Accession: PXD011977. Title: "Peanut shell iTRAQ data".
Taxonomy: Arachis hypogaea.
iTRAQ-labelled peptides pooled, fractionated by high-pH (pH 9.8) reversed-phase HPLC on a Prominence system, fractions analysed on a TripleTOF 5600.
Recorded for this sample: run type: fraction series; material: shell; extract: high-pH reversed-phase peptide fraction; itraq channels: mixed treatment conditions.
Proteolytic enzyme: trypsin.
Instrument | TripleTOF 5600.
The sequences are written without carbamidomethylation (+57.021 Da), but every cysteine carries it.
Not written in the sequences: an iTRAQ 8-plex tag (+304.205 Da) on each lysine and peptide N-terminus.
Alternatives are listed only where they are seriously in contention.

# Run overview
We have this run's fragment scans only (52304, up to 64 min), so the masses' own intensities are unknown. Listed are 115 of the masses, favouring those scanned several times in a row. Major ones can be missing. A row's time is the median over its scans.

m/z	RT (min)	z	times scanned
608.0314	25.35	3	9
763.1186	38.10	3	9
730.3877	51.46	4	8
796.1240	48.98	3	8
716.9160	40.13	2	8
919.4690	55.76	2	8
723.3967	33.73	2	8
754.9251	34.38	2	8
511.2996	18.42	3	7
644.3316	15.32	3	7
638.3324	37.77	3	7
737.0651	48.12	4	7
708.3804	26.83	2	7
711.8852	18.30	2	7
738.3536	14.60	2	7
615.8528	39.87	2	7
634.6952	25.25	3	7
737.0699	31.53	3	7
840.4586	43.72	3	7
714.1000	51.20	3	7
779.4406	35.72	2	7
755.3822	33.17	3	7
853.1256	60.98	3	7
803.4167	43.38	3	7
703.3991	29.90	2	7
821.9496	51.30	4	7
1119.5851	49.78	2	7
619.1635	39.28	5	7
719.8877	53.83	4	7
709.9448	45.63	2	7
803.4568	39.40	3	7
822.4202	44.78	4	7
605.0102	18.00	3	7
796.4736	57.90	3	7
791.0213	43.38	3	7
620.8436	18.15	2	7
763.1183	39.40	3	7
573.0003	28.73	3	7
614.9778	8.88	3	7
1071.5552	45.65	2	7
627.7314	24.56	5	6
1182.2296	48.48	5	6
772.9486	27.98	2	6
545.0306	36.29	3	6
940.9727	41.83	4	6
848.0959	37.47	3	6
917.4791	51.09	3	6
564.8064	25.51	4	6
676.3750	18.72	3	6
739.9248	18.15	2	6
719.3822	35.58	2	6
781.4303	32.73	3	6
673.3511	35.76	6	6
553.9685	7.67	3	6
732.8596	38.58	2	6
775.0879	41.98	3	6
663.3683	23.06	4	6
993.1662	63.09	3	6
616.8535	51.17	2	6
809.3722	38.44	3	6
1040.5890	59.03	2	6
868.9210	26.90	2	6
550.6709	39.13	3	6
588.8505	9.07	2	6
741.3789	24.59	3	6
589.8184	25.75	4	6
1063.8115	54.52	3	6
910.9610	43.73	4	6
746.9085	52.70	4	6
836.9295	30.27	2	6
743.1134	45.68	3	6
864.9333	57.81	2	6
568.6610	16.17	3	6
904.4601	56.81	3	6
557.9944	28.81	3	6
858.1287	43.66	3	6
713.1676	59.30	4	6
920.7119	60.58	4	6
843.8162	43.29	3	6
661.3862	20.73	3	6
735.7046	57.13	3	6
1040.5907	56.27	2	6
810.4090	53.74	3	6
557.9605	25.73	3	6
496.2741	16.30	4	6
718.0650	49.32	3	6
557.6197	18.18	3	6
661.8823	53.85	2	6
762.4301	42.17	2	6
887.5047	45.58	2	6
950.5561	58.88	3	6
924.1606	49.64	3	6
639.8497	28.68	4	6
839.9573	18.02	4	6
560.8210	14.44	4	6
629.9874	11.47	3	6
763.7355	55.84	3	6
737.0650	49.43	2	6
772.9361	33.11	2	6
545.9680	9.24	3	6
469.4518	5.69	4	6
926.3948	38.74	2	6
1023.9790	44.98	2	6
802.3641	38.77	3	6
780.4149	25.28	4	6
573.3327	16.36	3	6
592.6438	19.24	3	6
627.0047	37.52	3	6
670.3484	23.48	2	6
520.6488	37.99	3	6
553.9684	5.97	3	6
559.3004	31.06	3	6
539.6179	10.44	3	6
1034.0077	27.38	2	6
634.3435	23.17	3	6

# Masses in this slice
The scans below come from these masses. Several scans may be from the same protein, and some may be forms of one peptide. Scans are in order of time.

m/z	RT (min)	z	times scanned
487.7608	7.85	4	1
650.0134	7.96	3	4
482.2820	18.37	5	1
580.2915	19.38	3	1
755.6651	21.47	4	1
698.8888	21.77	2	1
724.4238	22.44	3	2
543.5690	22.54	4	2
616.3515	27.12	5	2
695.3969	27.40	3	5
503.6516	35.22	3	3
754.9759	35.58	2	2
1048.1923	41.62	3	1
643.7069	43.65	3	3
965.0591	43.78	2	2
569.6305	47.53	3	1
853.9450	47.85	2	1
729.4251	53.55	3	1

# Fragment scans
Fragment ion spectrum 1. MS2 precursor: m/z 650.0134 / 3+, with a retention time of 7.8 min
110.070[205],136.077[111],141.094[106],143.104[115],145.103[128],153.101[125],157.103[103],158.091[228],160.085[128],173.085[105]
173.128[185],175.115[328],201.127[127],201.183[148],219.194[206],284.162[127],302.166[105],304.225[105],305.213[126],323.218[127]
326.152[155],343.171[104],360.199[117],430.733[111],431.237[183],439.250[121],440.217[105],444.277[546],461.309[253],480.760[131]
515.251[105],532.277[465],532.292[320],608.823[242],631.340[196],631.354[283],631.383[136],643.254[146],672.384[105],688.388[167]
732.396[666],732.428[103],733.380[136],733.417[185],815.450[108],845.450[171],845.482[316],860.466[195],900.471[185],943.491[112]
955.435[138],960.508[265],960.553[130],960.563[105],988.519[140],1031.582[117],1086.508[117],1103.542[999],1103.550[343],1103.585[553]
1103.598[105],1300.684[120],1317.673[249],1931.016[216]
Fragment assignments:
ion	m/z
y1 +R	175.115
y3 +QG	360.199
y4 +A	431.237
y5 +T	532.277
y6 +V	631.354
y7 +T	732.396
y8 +I	845.482
y9 +D	960.508
y9^2+	480.760
b1 +R	461.309
b5	860.466
b5^2+	430.733
b6 +Q	988.519
b7 +D	1103.550
b8^2+ +I	608.823
b9 +T	1317.673
y1-17	158.091
y3-17	343.171
y5-17	515.251
y9-17	943.491
b3-17	672.384
b7-17	1086.508
b9-17	1300.684
intact tag	305.213
Candidate sequences:
1. RPMGNQDITVTAQGR | very strong, 99%
From: Pectinesterase (Ahy_A03g014223, A0A445DXI5)

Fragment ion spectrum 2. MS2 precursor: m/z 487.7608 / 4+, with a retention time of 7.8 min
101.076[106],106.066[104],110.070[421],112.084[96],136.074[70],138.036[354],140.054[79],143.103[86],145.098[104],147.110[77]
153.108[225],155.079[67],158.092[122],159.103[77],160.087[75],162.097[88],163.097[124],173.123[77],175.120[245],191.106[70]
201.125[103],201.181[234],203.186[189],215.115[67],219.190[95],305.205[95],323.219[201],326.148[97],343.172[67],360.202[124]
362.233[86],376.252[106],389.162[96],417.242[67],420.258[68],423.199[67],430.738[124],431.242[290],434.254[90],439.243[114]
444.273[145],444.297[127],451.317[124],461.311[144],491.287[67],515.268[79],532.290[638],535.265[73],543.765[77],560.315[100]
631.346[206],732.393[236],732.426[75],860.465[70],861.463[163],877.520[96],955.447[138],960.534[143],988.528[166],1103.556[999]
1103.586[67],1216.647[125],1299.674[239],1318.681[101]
Same neutral mass as scan 1, in a different charge state and at about the same time. Recurring here: scan 1's b6, b7, y1, y3, y4, y5, y6 and y7.
Fragment assignments:
ion	m/z
y1 +R	175.120
y3 +QG	360.202
y4 +A	431.242
y5 +T	532.290
y6 +V	631.346
y7 +T	732.393
b1 +R	461.311
b5	860.465
b5^2+	430.738
b6 +Q	988.528
b7 +D	1103.556
b8 +I	1216.647
y1-17	158.092
y2-17	215.115
y3-17	343.172
b7-17^2+	543.765
b9-18	1299.674
a6	960.534
internal-TV	201.125
Candidate sequences:
1. RPMGNQDITVTAQGR | very strong, 99%
From: Pectinesterase (Ahy_A03g014223, A0A445DXI5)

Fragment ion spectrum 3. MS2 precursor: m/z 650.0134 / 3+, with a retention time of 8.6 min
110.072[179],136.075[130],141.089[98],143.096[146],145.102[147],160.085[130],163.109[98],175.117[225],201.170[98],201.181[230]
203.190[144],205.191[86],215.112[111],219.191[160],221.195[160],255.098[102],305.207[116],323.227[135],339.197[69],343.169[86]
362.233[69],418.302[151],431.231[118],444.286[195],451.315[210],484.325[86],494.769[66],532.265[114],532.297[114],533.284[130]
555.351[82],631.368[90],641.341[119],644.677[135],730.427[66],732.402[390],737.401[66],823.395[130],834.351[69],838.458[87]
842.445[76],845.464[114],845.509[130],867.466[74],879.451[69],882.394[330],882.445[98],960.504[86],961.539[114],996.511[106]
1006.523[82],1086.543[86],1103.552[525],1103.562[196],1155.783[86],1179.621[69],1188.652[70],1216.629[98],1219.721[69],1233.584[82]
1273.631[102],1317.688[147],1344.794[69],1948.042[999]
The same precursor as scan 1. The peaks in common include scan 1's b7, b9, y1, y4, y7 and y9.
Fragment assignments:
ion	m/z
y1 +R	175.117
y4 +AQG	431.231
y7 +TVT	732.402
y9 +DI	960.504
b6^2+	494.769
b7 +D	1103.562
b8 +I	1216.629
b9 +T	1317.688
y2-17	215.112
y3-17	343.169
b5-18	842.445
b7-17	1086.543
Candidate sequences:
1. RPMGNQDITVTAQGR | strong, 90%
From: Pectinesterase (Ahy_A03g014223, A0A445DXI5)

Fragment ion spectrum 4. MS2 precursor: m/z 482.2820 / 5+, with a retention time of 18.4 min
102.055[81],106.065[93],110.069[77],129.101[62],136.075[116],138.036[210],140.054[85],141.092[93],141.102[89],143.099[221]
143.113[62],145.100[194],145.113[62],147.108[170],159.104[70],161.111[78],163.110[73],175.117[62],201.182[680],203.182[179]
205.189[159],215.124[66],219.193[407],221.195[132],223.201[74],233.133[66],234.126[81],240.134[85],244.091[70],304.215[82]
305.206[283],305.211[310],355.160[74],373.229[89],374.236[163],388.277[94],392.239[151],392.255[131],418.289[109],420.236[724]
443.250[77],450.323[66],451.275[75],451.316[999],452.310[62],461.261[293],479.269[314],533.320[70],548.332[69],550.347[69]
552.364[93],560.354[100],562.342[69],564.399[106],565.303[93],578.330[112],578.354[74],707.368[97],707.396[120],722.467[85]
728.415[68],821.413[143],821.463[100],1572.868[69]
Fragment assignments:
ion	m/z
y1 +K	451.316
y2 +I	564.399
y4 +SA	722.467
y5^2+ +I	418.289
b1 +S	392.239
b2 +S	479.269
b3 +V	578.354
b4 +E	707.396
b9	1572.868
b2-18	461.261
a2	451.275
a3	550.347
E immonium	102.055
intact tag	305.211
Candidate sequences:
1. SSVENFKN(+0.98)GISAIK | strong, 85%
From: Aldehyde dehydrogenase family 7 member A1 (Ahy_B03g065343, A0A445A1D6)

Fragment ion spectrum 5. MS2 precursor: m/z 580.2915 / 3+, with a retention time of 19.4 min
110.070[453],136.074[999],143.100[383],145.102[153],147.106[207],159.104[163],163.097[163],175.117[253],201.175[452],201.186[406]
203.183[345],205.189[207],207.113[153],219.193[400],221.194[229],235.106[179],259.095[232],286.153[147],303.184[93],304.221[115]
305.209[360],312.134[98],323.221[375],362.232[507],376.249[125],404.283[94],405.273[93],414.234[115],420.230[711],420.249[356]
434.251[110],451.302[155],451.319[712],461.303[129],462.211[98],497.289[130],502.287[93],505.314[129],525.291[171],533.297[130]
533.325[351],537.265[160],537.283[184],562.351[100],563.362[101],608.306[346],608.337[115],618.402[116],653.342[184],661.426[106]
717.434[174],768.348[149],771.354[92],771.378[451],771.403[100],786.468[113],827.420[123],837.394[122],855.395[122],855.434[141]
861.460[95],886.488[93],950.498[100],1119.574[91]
Fragment assignments:
ion	m/z
y1 +R	175.117
y2 +Q	303.184
y4 +YA	537.283
y5 +A	608.306
y6 +Y	771.378
b1 +G	362.232
b2 +Y	525.291
y2-17	286.153
b5-18	837.394
b6-18	950.498
Y immonium	136.074
intact tag	305.209
Candidate sequences:
1. GYQDSLYAYAQR | very strong, 99%
From: Pectinesterase (Ahy_A03g014223, A0A445DXI5)

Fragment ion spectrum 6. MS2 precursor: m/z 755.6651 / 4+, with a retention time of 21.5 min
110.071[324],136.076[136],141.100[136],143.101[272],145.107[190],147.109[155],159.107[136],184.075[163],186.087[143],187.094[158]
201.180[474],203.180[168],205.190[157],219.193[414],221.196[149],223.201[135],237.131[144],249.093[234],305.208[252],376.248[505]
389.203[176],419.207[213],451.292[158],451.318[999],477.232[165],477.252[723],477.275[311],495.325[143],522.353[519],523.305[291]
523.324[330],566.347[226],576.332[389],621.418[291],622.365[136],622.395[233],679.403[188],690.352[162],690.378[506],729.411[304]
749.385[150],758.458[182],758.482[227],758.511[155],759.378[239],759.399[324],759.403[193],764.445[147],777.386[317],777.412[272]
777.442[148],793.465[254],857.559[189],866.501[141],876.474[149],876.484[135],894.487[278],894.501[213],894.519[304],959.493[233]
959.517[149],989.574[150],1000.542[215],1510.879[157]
Fragment assignments:
ion	m/z
y1 +K	451.318
y2 +A	522.353
y3 +V	621.418
y4 +H	758.482
y5 +V	857.559
y11^2+	764.445
b2 +GD	477.252
b3 +V	576.332
b4 +N	690.378
b5 +S	777.412
y11-17	1510.879
b5-18	759.399
b7-18	959.517
H immonium	110.071
Candidate sequences:
1. GDVNSISVGSGTNIQDNSLVHVAK | strong, 90%
From: Gamma carbonic anhydrase 1 (Ahy_B06g086132, A0A444YWV3)

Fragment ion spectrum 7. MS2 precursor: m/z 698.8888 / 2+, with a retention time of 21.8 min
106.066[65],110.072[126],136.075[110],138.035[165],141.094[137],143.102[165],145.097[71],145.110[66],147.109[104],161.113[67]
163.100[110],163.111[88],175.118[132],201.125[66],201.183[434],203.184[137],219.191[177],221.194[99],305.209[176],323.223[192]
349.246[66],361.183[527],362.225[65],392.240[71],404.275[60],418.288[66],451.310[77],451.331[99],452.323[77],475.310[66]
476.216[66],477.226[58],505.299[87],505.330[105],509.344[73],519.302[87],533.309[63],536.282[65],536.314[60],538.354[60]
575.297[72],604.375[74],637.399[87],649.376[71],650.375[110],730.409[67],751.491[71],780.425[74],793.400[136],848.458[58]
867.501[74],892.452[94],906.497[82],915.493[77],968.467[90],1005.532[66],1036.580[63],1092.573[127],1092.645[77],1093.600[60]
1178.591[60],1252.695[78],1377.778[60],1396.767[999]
Fragment assignments:
ion	m/z
y1 +R	175.118
y3 +GE	361.183
y4 +N(+0.98)	476.216
y7 +FAV	793.400
y8 +V	892.452
y9 +L	1005.532
b1 +S	392.240
b2 +L	505.330
b7	1036.580
b8 +G	1093.600
prec	1396.767
intact tag	305.209
Candidate sequences:
1. SLVFAVN(+0.98)GER | very strong, 99%
From: indole-3-acetaldehyde oxidase (Ahy_A07g031589, A0A445C4H5)

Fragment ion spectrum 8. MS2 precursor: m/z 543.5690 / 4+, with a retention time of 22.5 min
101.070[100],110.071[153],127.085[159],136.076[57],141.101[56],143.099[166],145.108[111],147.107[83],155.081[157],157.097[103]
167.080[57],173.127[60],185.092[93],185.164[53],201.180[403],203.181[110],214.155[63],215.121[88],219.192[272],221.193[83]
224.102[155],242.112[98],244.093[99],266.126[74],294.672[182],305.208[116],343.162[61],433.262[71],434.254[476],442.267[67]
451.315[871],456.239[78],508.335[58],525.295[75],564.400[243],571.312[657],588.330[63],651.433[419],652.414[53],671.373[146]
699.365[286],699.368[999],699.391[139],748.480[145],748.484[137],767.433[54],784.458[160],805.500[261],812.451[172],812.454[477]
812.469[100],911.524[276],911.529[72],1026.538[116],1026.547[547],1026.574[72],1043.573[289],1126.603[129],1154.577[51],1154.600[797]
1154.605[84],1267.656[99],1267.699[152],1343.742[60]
Fragment assignments:
ion	m/z
y1 +K	451.315
y2 +L	564.400
y3 +S	651.433
y4 +P	748.484
y5 +G	805.500
b1 +E	434.254
b2 +H	571.312
b3 +Q	699.368
b4 +I	812.454
b5 +V	911.524
b6 +D	1026.547
b7 +Q	1154.605
b8 +L	1267.699
a3	671.373
a4	784.458
internal-GP-28	127.085
internal-GP	155.081
internal-VG	157.097
internal-PS-18	167.080
internal-PS	185.092
internal-GPS-18	224.102
internal-GPS	242.112
internal-DQ	244.093
internal-HQ	266.126
internal-VDQ	343.162
Q immonium	101.070
H immonium	110.071
Candidate sequences:
1. EHQIVDQLVGPSLK | very strong, 99%
From: Small ribosomal subunit protein uS5 (Ahy_A02g005645, A0A445E7V8)

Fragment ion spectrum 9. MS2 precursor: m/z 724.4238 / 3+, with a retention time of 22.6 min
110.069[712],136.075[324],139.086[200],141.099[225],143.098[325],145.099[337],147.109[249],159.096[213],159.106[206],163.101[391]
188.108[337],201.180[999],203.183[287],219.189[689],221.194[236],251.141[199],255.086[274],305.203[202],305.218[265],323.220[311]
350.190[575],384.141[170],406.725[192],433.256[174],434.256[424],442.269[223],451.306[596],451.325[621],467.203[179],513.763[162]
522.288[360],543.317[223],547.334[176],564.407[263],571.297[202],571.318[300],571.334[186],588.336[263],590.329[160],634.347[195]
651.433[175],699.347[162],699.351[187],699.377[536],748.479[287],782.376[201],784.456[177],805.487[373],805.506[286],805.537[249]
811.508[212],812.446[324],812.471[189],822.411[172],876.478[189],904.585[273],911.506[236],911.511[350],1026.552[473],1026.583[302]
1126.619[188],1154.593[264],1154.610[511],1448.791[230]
The same neutral mass as scan 8, at another charge and at about the same time. Recurring here: scan 8's b5, b6, b7, y1, y2, y3, y4 and y5.
Fragment assignments:
ion	m/z
y1 +K	451.325
y2 +L	564.407
y3 +S	651.433
y4 +P	748.479
y5 +G	805.506
y6 +V	904.585
b1 +E	434.256
b2 +H	571.318
b3 +Q	699.377
b3^2+	350.190
b4 +I	812.446
b4^2+	406.725
b5 +V	911.511
b6 +D	1026.552
b7 +Q	1154.610
b8^2+ +L	634.347
a2	543.317
a7	1126.619
H immonium	110.069
Candidate sequences:
1. EHQIVDQLVGPSLK | very strong, 99%
From: Small ribosomal subunit protein uS5 (Ahy_A02g005645, A0A445E7V8)

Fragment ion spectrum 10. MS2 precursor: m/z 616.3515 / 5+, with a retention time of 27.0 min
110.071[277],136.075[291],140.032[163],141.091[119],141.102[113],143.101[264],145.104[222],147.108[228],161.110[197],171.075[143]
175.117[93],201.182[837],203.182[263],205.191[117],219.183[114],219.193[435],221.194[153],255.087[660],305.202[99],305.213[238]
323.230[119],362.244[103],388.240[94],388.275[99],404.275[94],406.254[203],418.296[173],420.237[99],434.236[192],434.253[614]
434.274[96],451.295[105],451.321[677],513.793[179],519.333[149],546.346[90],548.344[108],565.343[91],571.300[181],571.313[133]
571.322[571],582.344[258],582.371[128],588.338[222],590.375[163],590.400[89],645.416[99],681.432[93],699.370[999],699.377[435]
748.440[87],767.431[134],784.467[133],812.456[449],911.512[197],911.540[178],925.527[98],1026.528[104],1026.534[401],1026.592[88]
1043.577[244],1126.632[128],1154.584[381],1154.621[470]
Compared with scan 9, the neutral mass is about 906.47 Da heavier. The peaks in common include scan 9's b1, b2, b3, b4, b5, b6, b7 and y1.
Fragment assignments:
ion	m/z
y1 +K	451.321
y3 +VM	681.432
y13^2+	1026.592
b1 +E	434.253
b2 +H	571.313
b3 +Q	699.370
b4 +I	812.456
b5 +V	911.512
b6 +D	1026.534
b7 +Q	1154.621
y2-17	565.343
a1	406.254
H immonium	110.071
intact tag	305.213
Candidate sequences:
1. EHQIVDQLVGPSLKDEVMK | very strong, 99%
From: Small ribosomal subunit protein uS5 (Ahy_A02g005645, A0A445E7V8)

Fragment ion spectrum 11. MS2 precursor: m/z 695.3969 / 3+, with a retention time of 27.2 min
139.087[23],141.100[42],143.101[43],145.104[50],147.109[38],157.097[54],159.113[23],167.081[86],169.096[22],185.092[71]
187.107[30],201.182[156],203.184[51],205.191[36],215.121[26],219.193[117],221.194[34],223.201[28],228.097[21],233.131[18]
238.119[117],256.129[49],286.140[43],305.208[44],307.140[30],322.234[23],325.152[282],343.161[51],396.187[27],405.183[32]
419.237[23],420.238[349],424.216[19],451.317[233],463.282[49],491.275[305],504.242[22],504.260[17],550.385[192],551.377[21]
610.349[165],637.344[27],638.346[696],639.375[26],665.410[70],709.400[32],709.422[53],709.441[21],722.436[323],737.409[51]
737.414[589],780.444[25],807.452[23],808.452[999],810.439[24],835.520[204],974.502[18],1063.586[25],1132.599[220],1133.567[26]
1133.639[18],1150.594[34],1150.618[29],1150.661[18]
Fragment assignments:
ion	m/z
y1 +K	451.317
y2 +V	550.385
y3 +D	665.410
y4 +G	722.436
y5 +I	835.520
b1 +D	420.238
b2 +A	491.275
b3 +F	638.346
b4 +V	737.414
b5 +A	808.452
b8 +PSA	1063.586
b9 +S	1150.594
b9-18	1132.599
a2	463.282
a3	610.349
a4	709.422
internal-AP-28	141.100
internal-PS-28	157.097
internal-SV-28	159.113
internal-PS-18	167.081
internal-AP	169.096
internal-PS	185.092
internal-SV	187.107
internal-APS-18	238.119
internal-APS	256.129
internal-IGD	286.140
internal-PSAS	343.161
Candidate sequences:
1. DAFVAPSASVIGDVK | very strong, 99%
From: Gamma carbonic anhydrase 1 (Ahy_B06g086132, A0A444YWV3)

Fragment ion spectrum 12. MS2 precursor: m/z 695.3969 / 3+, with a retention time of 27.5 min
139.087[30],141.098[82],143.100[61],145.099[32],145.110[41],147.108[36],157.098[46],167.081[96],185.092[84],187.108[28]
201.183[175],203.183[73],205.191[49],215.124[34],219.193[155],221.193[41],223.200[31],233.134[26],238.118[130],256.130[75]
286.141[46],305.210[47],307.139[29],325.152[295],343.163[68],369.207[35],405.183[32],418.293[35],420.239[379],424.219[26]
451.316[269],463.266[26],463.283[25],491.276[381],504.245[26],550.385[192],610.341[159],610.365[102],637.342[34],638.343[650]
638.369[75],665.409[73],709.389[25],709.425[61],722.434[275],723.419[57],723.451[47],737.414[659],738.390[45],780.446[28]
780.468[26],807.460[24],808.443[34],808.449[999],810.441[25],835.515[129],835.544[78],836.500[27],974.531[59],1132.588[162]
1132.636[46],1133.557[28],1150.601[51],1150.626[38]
Same precursor as scan 11 and at about the same time. Shared peaks include scan 11's b4, b5, b9, y1, y2, y3, y4 and y5.
Fragment assignments:
ion	m/z
y1 +K	451.316
y2 +V	550.385
y3 +D	665.409
y4 +G	722.434
y5 +I	835.515
b1 +D	420.239
b2 +A	491.276
b3 +F	638.343
b4 +V	737.414
b5 +A	808.449
b9	1150.601
b7-18	974.531
b9-18	1132.588
a2	463.283
internal-PS-28	157.098
internal-PS-18	167.081
internal-PS	185.092
internal-SV	187.108
internal-APS-18	238.118
internal-APS	256.130
internal-IGD	286.141
internal-PSAS	343.163
intact tag	305.210
Candidate sequences:
1. DAFVAPSASVIGDVK | very strong, 99%
From: Gamma carbonic anhydrase 1 (Ahy_B06g086132, A0A444YWV3)

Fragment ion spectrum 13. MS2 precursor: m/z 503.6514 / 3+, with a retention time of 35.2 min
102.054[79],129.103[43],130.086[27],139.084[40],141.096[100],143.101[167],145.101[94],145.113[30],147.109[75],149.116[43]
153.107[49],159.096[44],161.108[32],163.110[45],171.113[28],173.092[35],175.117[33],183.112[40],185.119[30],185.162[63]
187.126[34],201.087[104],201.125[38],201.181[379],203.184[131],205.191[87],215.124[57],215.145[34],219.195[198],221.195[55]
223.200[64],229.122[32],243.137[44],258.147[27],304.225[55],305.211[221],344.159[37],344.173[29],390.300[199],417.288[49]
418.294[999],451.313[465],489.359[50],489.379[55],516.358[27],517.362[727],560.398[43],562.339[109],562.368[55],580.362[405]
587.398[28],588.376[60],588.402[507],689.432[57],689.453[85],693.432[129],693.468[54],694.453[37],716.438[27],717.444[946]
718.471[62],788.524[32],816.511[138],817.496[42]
Fragment assignments:
ion	m/z
y1 +K	451.313
y2 +E	580.362
y3 +L	693.432
b1 +L	418.294
b2 +V	517.362
b3 +A	588.402
b4 +E	717.444
b5 +V	816.511
a1	390.300
a2	489.379
a3	560.398
internal-VA	171.113
internal-AE-28	173.092
internal-AE	201.087
E immonium	102.054
intact tag	305.211
Candidate sequences:
1. LVAEVLEK | very strong, 99%
From: Aldehyde dehydrogenase family 7 member A1 (Ahy_B03g065343, A0A445A1D6)

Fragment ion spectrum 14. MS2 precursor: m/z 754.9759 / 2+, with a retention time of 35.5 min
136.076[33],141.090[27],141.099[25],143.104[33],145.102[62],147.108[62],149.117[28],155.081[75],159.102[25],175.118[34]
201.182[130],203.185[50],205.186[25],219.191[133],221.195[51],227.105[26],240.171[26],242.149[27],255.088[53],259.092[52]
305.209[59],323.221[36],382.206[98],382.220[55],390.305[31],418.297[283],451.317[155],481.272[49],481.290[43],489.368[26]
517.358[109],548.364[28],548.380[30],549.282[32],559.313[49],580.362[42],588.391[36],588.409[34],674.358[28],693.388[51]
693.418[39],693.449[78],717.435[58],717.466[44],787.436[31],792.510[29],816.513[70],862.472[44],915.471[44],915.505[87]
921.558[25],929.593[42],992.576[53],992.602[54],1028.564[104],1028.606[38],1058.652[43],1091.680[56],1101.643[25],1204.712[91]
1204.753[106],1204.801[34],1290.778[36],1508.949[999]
Same neutral mass as scan 13, at another charge and at about the same time. Shared peaks include scan 13's b1, b2, b3, b4, b5, y1, y2 and y3.
Fragment assignments:
ion	m/z
y1 +K	451.317
y2 +E	580.362
y3 +L	693.449
y4 +V	792.510
y5 +E	921.558
y6 +A	992.602
y7 +V	1091.680
b1 +L	418.297
b2 +V	517.358
b3 +A	588.409
b4 +E	717.435
b5 +V	816.513
b6 +L	929.593
b7 +E	1058.652
a1	390.305
a2	489.368
prec	1508.949
Candidate sequences:
1. LVAEVLEK | very strong, 99%
From: Aldehyde dehydrogenase family 7 member A1 (Ahy_B03g065343, A0A445A1D6)

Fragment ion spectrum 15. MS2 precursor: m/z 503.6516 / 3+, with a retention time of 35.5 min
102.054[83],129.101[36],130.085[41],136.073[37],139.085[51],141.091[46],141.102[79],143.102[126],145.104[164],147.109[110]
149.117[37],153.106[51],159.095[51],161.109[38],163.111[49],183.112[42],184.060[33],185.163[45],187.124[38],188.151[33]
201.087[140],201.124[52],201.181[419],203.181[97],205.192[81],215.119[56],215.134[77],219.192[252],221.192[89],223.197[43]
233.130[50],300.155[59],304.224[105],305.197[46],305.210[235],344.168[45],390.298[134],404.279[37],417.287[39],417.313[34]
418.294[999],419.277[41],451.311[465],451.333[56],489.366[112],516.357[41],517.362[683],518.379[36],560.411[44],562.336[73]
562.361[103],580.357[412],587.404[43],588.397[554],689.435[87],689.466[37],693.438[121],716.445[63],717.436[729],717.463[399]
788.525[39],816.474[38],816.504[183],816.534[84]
Same precursor as scan 13 and at about the same time. The peaks in common include that scan's b1, b2, b3, b4, b5, y1, y2 and y3.
Fragment assignments:
ion	m/z
y1 +K	451.311
y2 +E	580.357
y3 +L	693.438
b1 +L	418.294
b2 +V	517.362
b3 +A	588.397
b4 +E	717.436
b5 +V	816.504
y2-18	562.336
a1	390.298
a2	489.366
a3	560.411
internal-AE	201.087
internal-VAE	300.155
E immonium	102.054
intact tag	305.210
Candidate sequences:
1. LVAEVLEK | very strong, 99%
From: Aldehyde dehydrogenase family 7 member A1 (Ahy_B03g065343, A0A445A1D6)

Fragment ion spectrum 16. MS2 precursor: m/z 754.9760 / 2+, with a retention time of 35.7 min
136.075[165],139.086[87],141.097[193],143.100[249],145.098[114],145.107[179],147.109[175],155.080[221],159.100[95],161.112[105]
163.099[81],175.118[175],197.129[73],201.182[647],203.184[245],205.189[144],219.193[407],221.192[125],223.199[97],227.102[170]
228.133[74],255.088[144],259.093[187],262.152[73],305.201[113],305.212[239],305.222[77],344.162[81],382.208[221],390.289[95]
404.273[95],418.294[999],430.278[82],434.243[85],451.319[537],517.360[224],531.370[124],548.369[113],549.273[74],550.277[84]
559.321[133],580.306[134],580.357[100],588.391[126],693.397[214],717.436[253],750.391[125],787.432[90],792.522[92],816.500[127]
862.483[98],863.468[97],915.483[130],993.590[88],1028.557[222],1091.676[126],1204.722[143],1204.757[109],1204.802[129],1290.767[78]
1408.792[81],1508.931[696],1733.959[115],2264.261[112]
Same precursor as scan 14 and at about the same time. Recurring here: scan 14's b1, b2, b4, b5, y1, y2, y4 and y7.
Fragment assignments:
ion	m/z
y1 +K	451.319
y2 +E	580.357
y4 +VL	792.522
y7 +VAE	1091.676
b1 +L	418.294
b2 +V	517.360
b3 +A	588.391
b4 +E	717.436
b5 +V	816.500
prec	1508.931
intact tag	305.212
Candidate sequences:
1. LVAEVLEK | very strong, 99%
From: Aldehyde dehydrogenase family 7 member A1 (Ahy_B03g065343, A0A445A1D6)

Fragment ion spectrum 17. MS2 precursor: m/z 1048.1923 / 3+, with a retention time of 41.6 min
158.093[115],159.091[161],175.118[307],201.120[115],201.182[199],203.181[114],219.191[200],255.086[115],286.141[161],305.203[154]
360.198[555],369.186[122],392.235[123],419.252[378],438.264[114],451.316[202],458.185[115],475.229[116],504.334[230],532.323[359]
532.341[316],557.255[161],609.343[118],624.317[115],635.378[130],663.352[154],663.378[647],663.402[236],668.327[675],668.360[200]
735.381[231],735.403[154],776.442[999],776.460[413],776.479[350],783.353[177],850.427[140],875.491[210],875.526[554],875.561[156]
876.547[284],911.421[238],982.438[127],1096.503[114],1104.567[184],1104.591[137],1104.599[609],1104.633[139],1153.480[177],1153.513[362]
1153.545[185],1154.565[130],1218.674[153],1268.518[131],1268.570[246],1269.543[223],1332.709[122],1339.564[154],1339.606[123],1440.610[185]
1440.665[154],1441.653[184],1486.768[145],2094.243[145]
Fragment assignments:
ion	m/z
y1 +R	175.118
y6	668.327
y7 +D	783.353
y8 +Q	911.421
y10 +NA	1096.503
y11 +G	1153.513
y12 +D	1268.570
y13 +A	1339.606
y14 +T	1440.610
b1 +N	419.252
b2 +I	532.341
b3 +M	663.378
b4 +I	776.460
b5 +V	875.526
b8 +GDG	1104.599
b10 +ID	1332.709
y1-17	158.093
b12-18	1486.768
a3	635.378
internal-DGI	286.141
Candidate sequences:
1. NIMIVGDGIDATVVTADGNAQDGSTTFR | very strong, 99%
From: Pectinesterase (Ahy_A03g014223, A0A445DXI5)

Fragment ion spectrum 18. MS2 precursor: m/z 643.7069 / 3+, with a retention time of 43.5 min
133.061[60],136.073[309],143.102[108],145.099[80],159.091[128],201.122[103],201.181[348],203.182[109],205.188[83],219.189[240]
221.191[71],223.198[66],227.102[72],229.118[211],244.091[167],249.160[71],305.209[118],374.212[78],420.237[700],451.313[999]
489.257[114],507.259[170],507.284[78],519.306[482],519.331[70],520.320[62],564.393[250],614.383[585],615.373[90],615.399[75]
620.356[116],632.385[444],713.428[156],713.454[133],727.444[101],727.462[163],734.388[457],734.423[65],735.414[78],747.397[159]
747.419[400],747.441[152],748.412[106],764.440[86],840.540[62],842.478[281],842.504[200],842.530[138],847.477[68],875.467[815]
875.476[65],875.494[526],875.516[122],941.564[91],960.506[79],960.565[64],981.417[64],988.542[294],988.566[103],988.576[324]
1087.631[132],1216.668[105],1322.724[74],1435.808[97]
Fragment assignments:
ion	m/z
y1 +K	451.313
y2 +Y	614.383
y3 +V	713.454
y4 +E	842.504
y5 +V	941.564
b1 +D	420.237
b2 +V	519.306
b3 +L	632.385
b4 +D	747.419
b5 +Q	875.476
b6 +L	988.566
b7 +V	1087.631
b8 +E	1216.668
a6	960.565
Y immonium	136.073
Candidate sequences:
1. DVLDQLVEVYK | very strong, 99%
From: Aldehyde dehydrogenase family 7 member A1 (Ahy_B03g065343, A0A445A1D6)

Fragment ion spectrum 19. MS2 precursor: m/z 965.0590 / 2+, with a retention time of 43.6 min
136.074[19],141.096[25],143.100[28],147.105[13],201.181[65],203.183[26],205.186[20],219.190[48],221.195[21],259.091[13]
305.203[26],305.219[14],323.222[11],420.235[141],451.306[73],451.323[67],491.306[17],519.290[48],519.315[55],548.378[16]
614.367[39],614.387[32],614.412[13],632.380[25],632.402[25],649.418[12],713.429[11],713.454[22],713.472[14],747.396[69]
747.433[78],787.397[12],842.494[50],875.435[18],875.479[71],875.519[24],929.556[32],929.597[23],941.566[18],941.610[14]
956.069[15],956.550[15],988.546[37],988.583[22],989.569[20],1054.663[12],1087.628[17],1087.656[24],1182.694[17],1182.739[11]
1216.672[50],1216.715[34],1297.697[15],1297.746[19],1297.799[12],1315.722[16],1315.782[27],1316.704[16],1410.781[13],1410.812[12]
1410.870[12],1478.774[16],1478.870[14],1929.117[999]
Same neutral mass as scan 18, at another charge and at about the same time. Shared peaks include scan 18's b6, b7, b8, y1, y2, y3, y4 and y5.
Fragment assignments:
ion	m/z
y1 +K	451.323
y2 +Y	614.387
y3 +V	713.454
y4 +E	842.494
y5 +V	941.566
y6 +L	1054.663
y7 +Q	1182.694
y8 +D	1297.746
y9 +L	1410.812
b1 +D	420.235
b2 +V	519.315
b3 +L	632.402
b4 +D	747.433
b5 +Q	875.479
b6 +L	988.546
b7 +V	1087.628
b8 +E	1216.672
b9 +V	1315.722
a2	491.306
prec-18^2+	956.069
prec-17^2+	956.550
prec	1929.117
Y immonium	136.074
Candidate sequences:
1. DVLDQLVEVYK | very strong, 99%
From: Aldehyde dehydrogenase family 7 member A1 (Ahy_B03g065343, A0A445A1D6)

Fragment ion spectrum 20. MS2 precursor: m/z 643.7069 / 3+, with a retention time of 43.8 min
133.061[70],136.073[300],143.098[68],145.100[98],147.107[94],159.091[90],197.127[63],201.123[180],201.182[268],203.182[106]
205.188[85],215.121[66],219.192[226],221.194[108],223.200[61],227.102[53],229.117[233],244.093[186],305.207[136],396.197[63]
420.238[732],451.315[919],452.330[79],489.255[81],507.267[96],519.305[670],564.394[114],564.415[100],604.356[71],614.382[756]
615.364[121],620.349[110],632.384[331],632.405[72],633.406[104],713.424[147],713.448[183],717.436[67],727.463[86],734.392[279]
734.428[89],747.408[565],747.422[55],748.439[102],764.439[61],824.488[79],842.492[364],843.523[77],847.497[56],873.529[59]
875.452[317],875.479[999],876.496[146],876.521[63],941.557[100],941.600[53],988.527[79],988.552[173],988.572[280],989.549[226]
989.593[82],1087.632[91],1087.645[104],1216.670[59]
The same precursor as scan 18 and at about the same time. Recurring here: scan 18's b6, b7, b8, y1, y2, y3, y4 and y5.
Fragment assignments:
ion	m/z
y1 +K	451.315
y2 +Y	614.382
y3 +V	713.448
y4 +E	842.492
y5 +V	941.557
b1 +D	420.238
b2 +V	519.305
b3 +L	632.384
b4 +D	747.422
b5 +Q	875.479
b6 +L	988.552
b7 +V	1087.632
b8 +E	1216.670
y4-18	824.488
internal-LD-28	201.123
internal-LD	229.117
internal-DQ	244.093
Y immonium	136.073
Candidate sequences:
1. DVLDQLVEVYK | very strong, 99%
From: Aldehyde dehydrogenase family 7 member A1 (Ahy_B03g065343, A0A445A1D6)
Another precursor seems to contribute: DSLNPEWNEELTLYIK, 4+, precursor 643.85. Ions: b2 507.267, b3 620.349, y3 727.463, b4 734.392, y5 941.600

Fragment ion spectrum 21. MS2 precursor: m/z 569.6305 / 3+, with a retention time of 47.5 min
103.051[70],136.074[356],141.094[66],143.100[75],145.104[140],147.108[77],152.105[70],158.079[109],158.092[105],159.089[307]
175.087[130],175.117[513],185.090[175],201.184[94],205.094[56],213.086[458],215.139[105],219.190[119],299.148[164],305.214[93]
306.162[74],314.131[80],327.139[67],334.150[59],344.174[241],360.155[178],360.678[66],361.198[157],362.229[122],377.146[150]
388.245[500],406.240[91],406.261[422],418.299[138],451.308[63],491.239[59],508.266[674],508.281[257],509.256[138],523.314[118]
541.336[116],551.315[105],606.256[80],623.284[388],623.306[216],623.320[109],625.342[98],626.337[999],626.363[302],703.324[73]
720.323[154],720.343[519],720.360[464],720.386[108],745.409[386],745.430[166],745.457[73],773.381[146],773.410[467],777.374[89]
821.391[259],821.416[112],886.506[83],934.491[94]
Fragment assignments:
ion	m/z
y1 +R	175.117
y2 +W	361.198
y3 +F	508.266
y4 +D	623.284
y5 +P	720.343
y5^2+	360.678
y6 +T	821.391
y7 +L	934.491
b1 +T	406.261
b3 +YG	626.337
b4 +F	773.410
b5 +L	886.506
y1-17	158.092
y2-17	344.174
y3-17	491.239
y4-17	606.256
y5-17	703.324
b2-18	551.315
a2	541.336
internal-PD-28	185.090
internal-PD	213.086
internal-LT	215.139
internal-PDF	360.155
Y immonium	136.074
intact tag	305.214
Candidate sequences:
1. TYGFLTPDFWR | very strong, 99%
From: Small ribosomal subunit protein uS5 (Ahy_A02g005645, A0A445E7V8)

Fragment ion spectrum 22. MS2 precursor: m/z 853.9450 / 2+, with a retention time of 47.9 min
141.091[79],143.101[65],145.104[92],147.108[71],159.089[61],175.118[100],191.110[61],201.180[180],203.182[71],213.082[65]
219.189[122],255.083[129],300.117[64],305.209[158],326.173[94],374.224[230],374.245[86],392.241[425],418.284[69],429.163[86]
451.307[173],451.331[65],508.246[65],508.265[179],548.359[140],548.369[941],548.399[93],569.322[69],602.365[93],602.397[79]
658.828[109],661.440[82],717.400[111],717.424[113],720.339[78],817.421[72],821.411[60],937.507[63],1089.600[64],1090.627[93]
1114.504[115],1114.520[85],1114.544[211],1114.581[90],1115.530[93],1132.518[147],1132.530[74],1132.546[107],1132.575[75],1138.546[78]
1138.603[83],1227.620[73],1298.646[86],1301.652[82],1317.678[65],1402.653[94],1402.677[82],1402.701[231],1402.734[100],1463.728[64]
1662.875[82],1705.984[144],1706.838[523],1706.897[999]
The same neutral mass as scan 21, in a different charge state and at about the same time. Recurring here: that scan's y1, y3 and y5.
Fragment assignments:
ion	m/z
y1 +R	175.118
y3 +FW	508.265
y5 +PD	720.339
y9	1138.546
y10 +Y	1301.652
b2 +TY	569.322
intact tag	305.209
Candidate sequences:
1. TYGFLTPDFWR | strong, 90%
From: Small ribosomal subunit protein uS5 (Ahy_A02g005645, A0A445E7V8)

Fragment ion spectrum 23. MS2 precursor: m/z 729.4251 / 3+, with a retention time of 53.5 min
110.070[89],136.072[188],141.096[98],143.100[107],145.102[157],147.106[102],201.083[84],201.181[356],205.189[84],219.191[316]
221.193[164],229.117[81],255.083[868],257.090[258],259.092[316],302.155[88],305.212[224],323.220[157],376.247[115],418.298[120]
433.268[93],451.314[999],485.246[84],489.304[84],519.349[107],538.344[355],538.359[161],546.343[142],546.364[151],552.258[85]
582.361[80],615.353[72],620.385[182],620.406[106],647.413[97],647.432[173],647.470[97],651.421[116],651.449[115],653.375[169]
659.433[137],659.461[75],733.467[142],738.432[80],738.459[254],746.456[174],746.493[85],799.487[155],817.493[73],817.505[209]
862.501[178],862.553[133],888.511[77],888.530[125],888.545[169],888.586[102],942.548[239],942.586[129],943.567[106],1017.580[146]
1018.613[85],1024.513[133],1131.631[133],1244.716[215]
Fragment assignments:
ion	m/z
y1 +K	451.314
y2 +S	538.344
y3 +L	651.421
y4 +S	738.459
y6 +GF	942.548
b1 +A	376.247
b2 +G	433.268
b3 +L	546.343
b4 +L	659.433
b5 +S	746.456
b6 +A	817.505
b7 +A	888.545
b8 +E	1017.580
b9 +N	1131.631
b10 +L	1244.716
b6-18	799.487
intact tag	305.212
Candidate sequences:
1. AGLLSAAENLGFSLSK | very strong, 99%
From: Uncharacterized protein (Ahy_A10g047877, A0A445B3S5)

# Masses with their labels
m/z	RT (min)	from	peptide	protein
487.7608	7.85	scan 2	RPMGNQDITVTAQGR	Pectinesterase (A0A445DXI5)
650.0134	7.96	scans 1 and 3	RPMGNQDITVTAQGR	Pectinesterase (A0A445DXI5)
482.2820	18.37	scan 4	SSVENFKN(+0.98)GISAIK	Aldehyde dehydrogenase family 7 member A1 (A0A445A1D6)
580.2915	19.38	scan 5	GYQDSLYAYAQR	Pectinesterase (A0A445DXI5)
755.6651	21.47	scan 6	GDVNSISVGSGTNIQDNSLVHVAK	Gamma carbonic anhydrase 1 (A0A444YWV3)
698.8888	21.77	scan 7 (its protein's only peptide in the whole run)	SLVFAVN(+0.98)GER	indole-3-acetaldehyde oxidase (A0A445C4H5) (rests on one peptide)
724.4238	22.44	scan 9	EHQIVDQLVGPSLK	Small ribosomal subunit protein uS5 (A0A445E7V8)
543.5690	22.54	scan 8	EHQIVDQLVGPSLK	Small ribosomal subunit protein uS5 (A0A445E7V8)
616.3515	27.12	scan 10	EHQIVDQLVGPSLKDEVMK	Small ribosomal subunit protein uS5 (A0A445E7V8)
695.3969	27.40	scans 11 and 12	DAFVAPSASVIGDVK	Gamma carbonic anhydrase 1 (A0A444YWV3)
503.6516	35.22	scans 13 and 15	LVAEVLEK	Aldehyde dehydrogenase family 7 member A1 (A0A445A1D6)
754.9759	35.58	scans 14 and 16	LVAEVLEK	Aldehyde dehydrogenase family 7 member A1 (A0A445A1D6)
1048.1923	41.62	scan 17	NIMIVGDGIDATVVTADGNAQDGSTTFR	Pectinesterase (A0A445DXI5)
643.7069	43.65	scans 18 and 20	DVLDQLVEVYK	Aldehyde dehydrogenase family 7 member A1 (A0A445A1D6)
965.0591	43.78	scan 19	DVLDQLVEVYK	Aldehyde dehydrogenase family 7 member A1 (A0A445A1D6)
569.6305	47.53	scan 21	TYGFLTPDFWR	Small ribosomal subunit protein uS5 (A0A445E7V8)
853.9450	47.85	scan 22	TYGFLTPDFWR	Small ribosomal subunit protein uS5 (A0A445E7V8)
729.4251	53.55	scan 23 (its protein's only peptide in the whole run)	AGLLSAAENLGFSLSK	Uncharacterized protein (A0A445B3S5) (rests on one peptide)

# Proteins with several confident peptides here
- Scans 1, 2, 3, 5 and 17: 3 peptides of Pectinesterase (Ahy_A03g014223, A0A445DXI5). These scans cover residues 283-310, 358-369 and 401-415 of its 544 residues.
- Scans 4, 13, 14, 15, 16, 18, 19 and 20: 3 peptides of Aldehyde dehydrogenase family 7 member A1 (Ahy_B03g065343, A0A445A1D6). These scans cover residues 203-210, 315-325 and 346-359 of its 516 residues.
- Scans 6, 11 and 12: 2 peptides of Gamma carbonic anhydrase 1 (Ahy_B06g086132, A0A444YWV3). These scans cover residues 58-72 and 87-110 of its 273 residues.
- Scans 8, 9, 10, 21 and 22: 3 peptides of Small ribosomal subunit protein uS5 (Ahy_A02g005645, A0A445E7V8). These scans cover residues 74-92 and 231-241 of its 274 residues.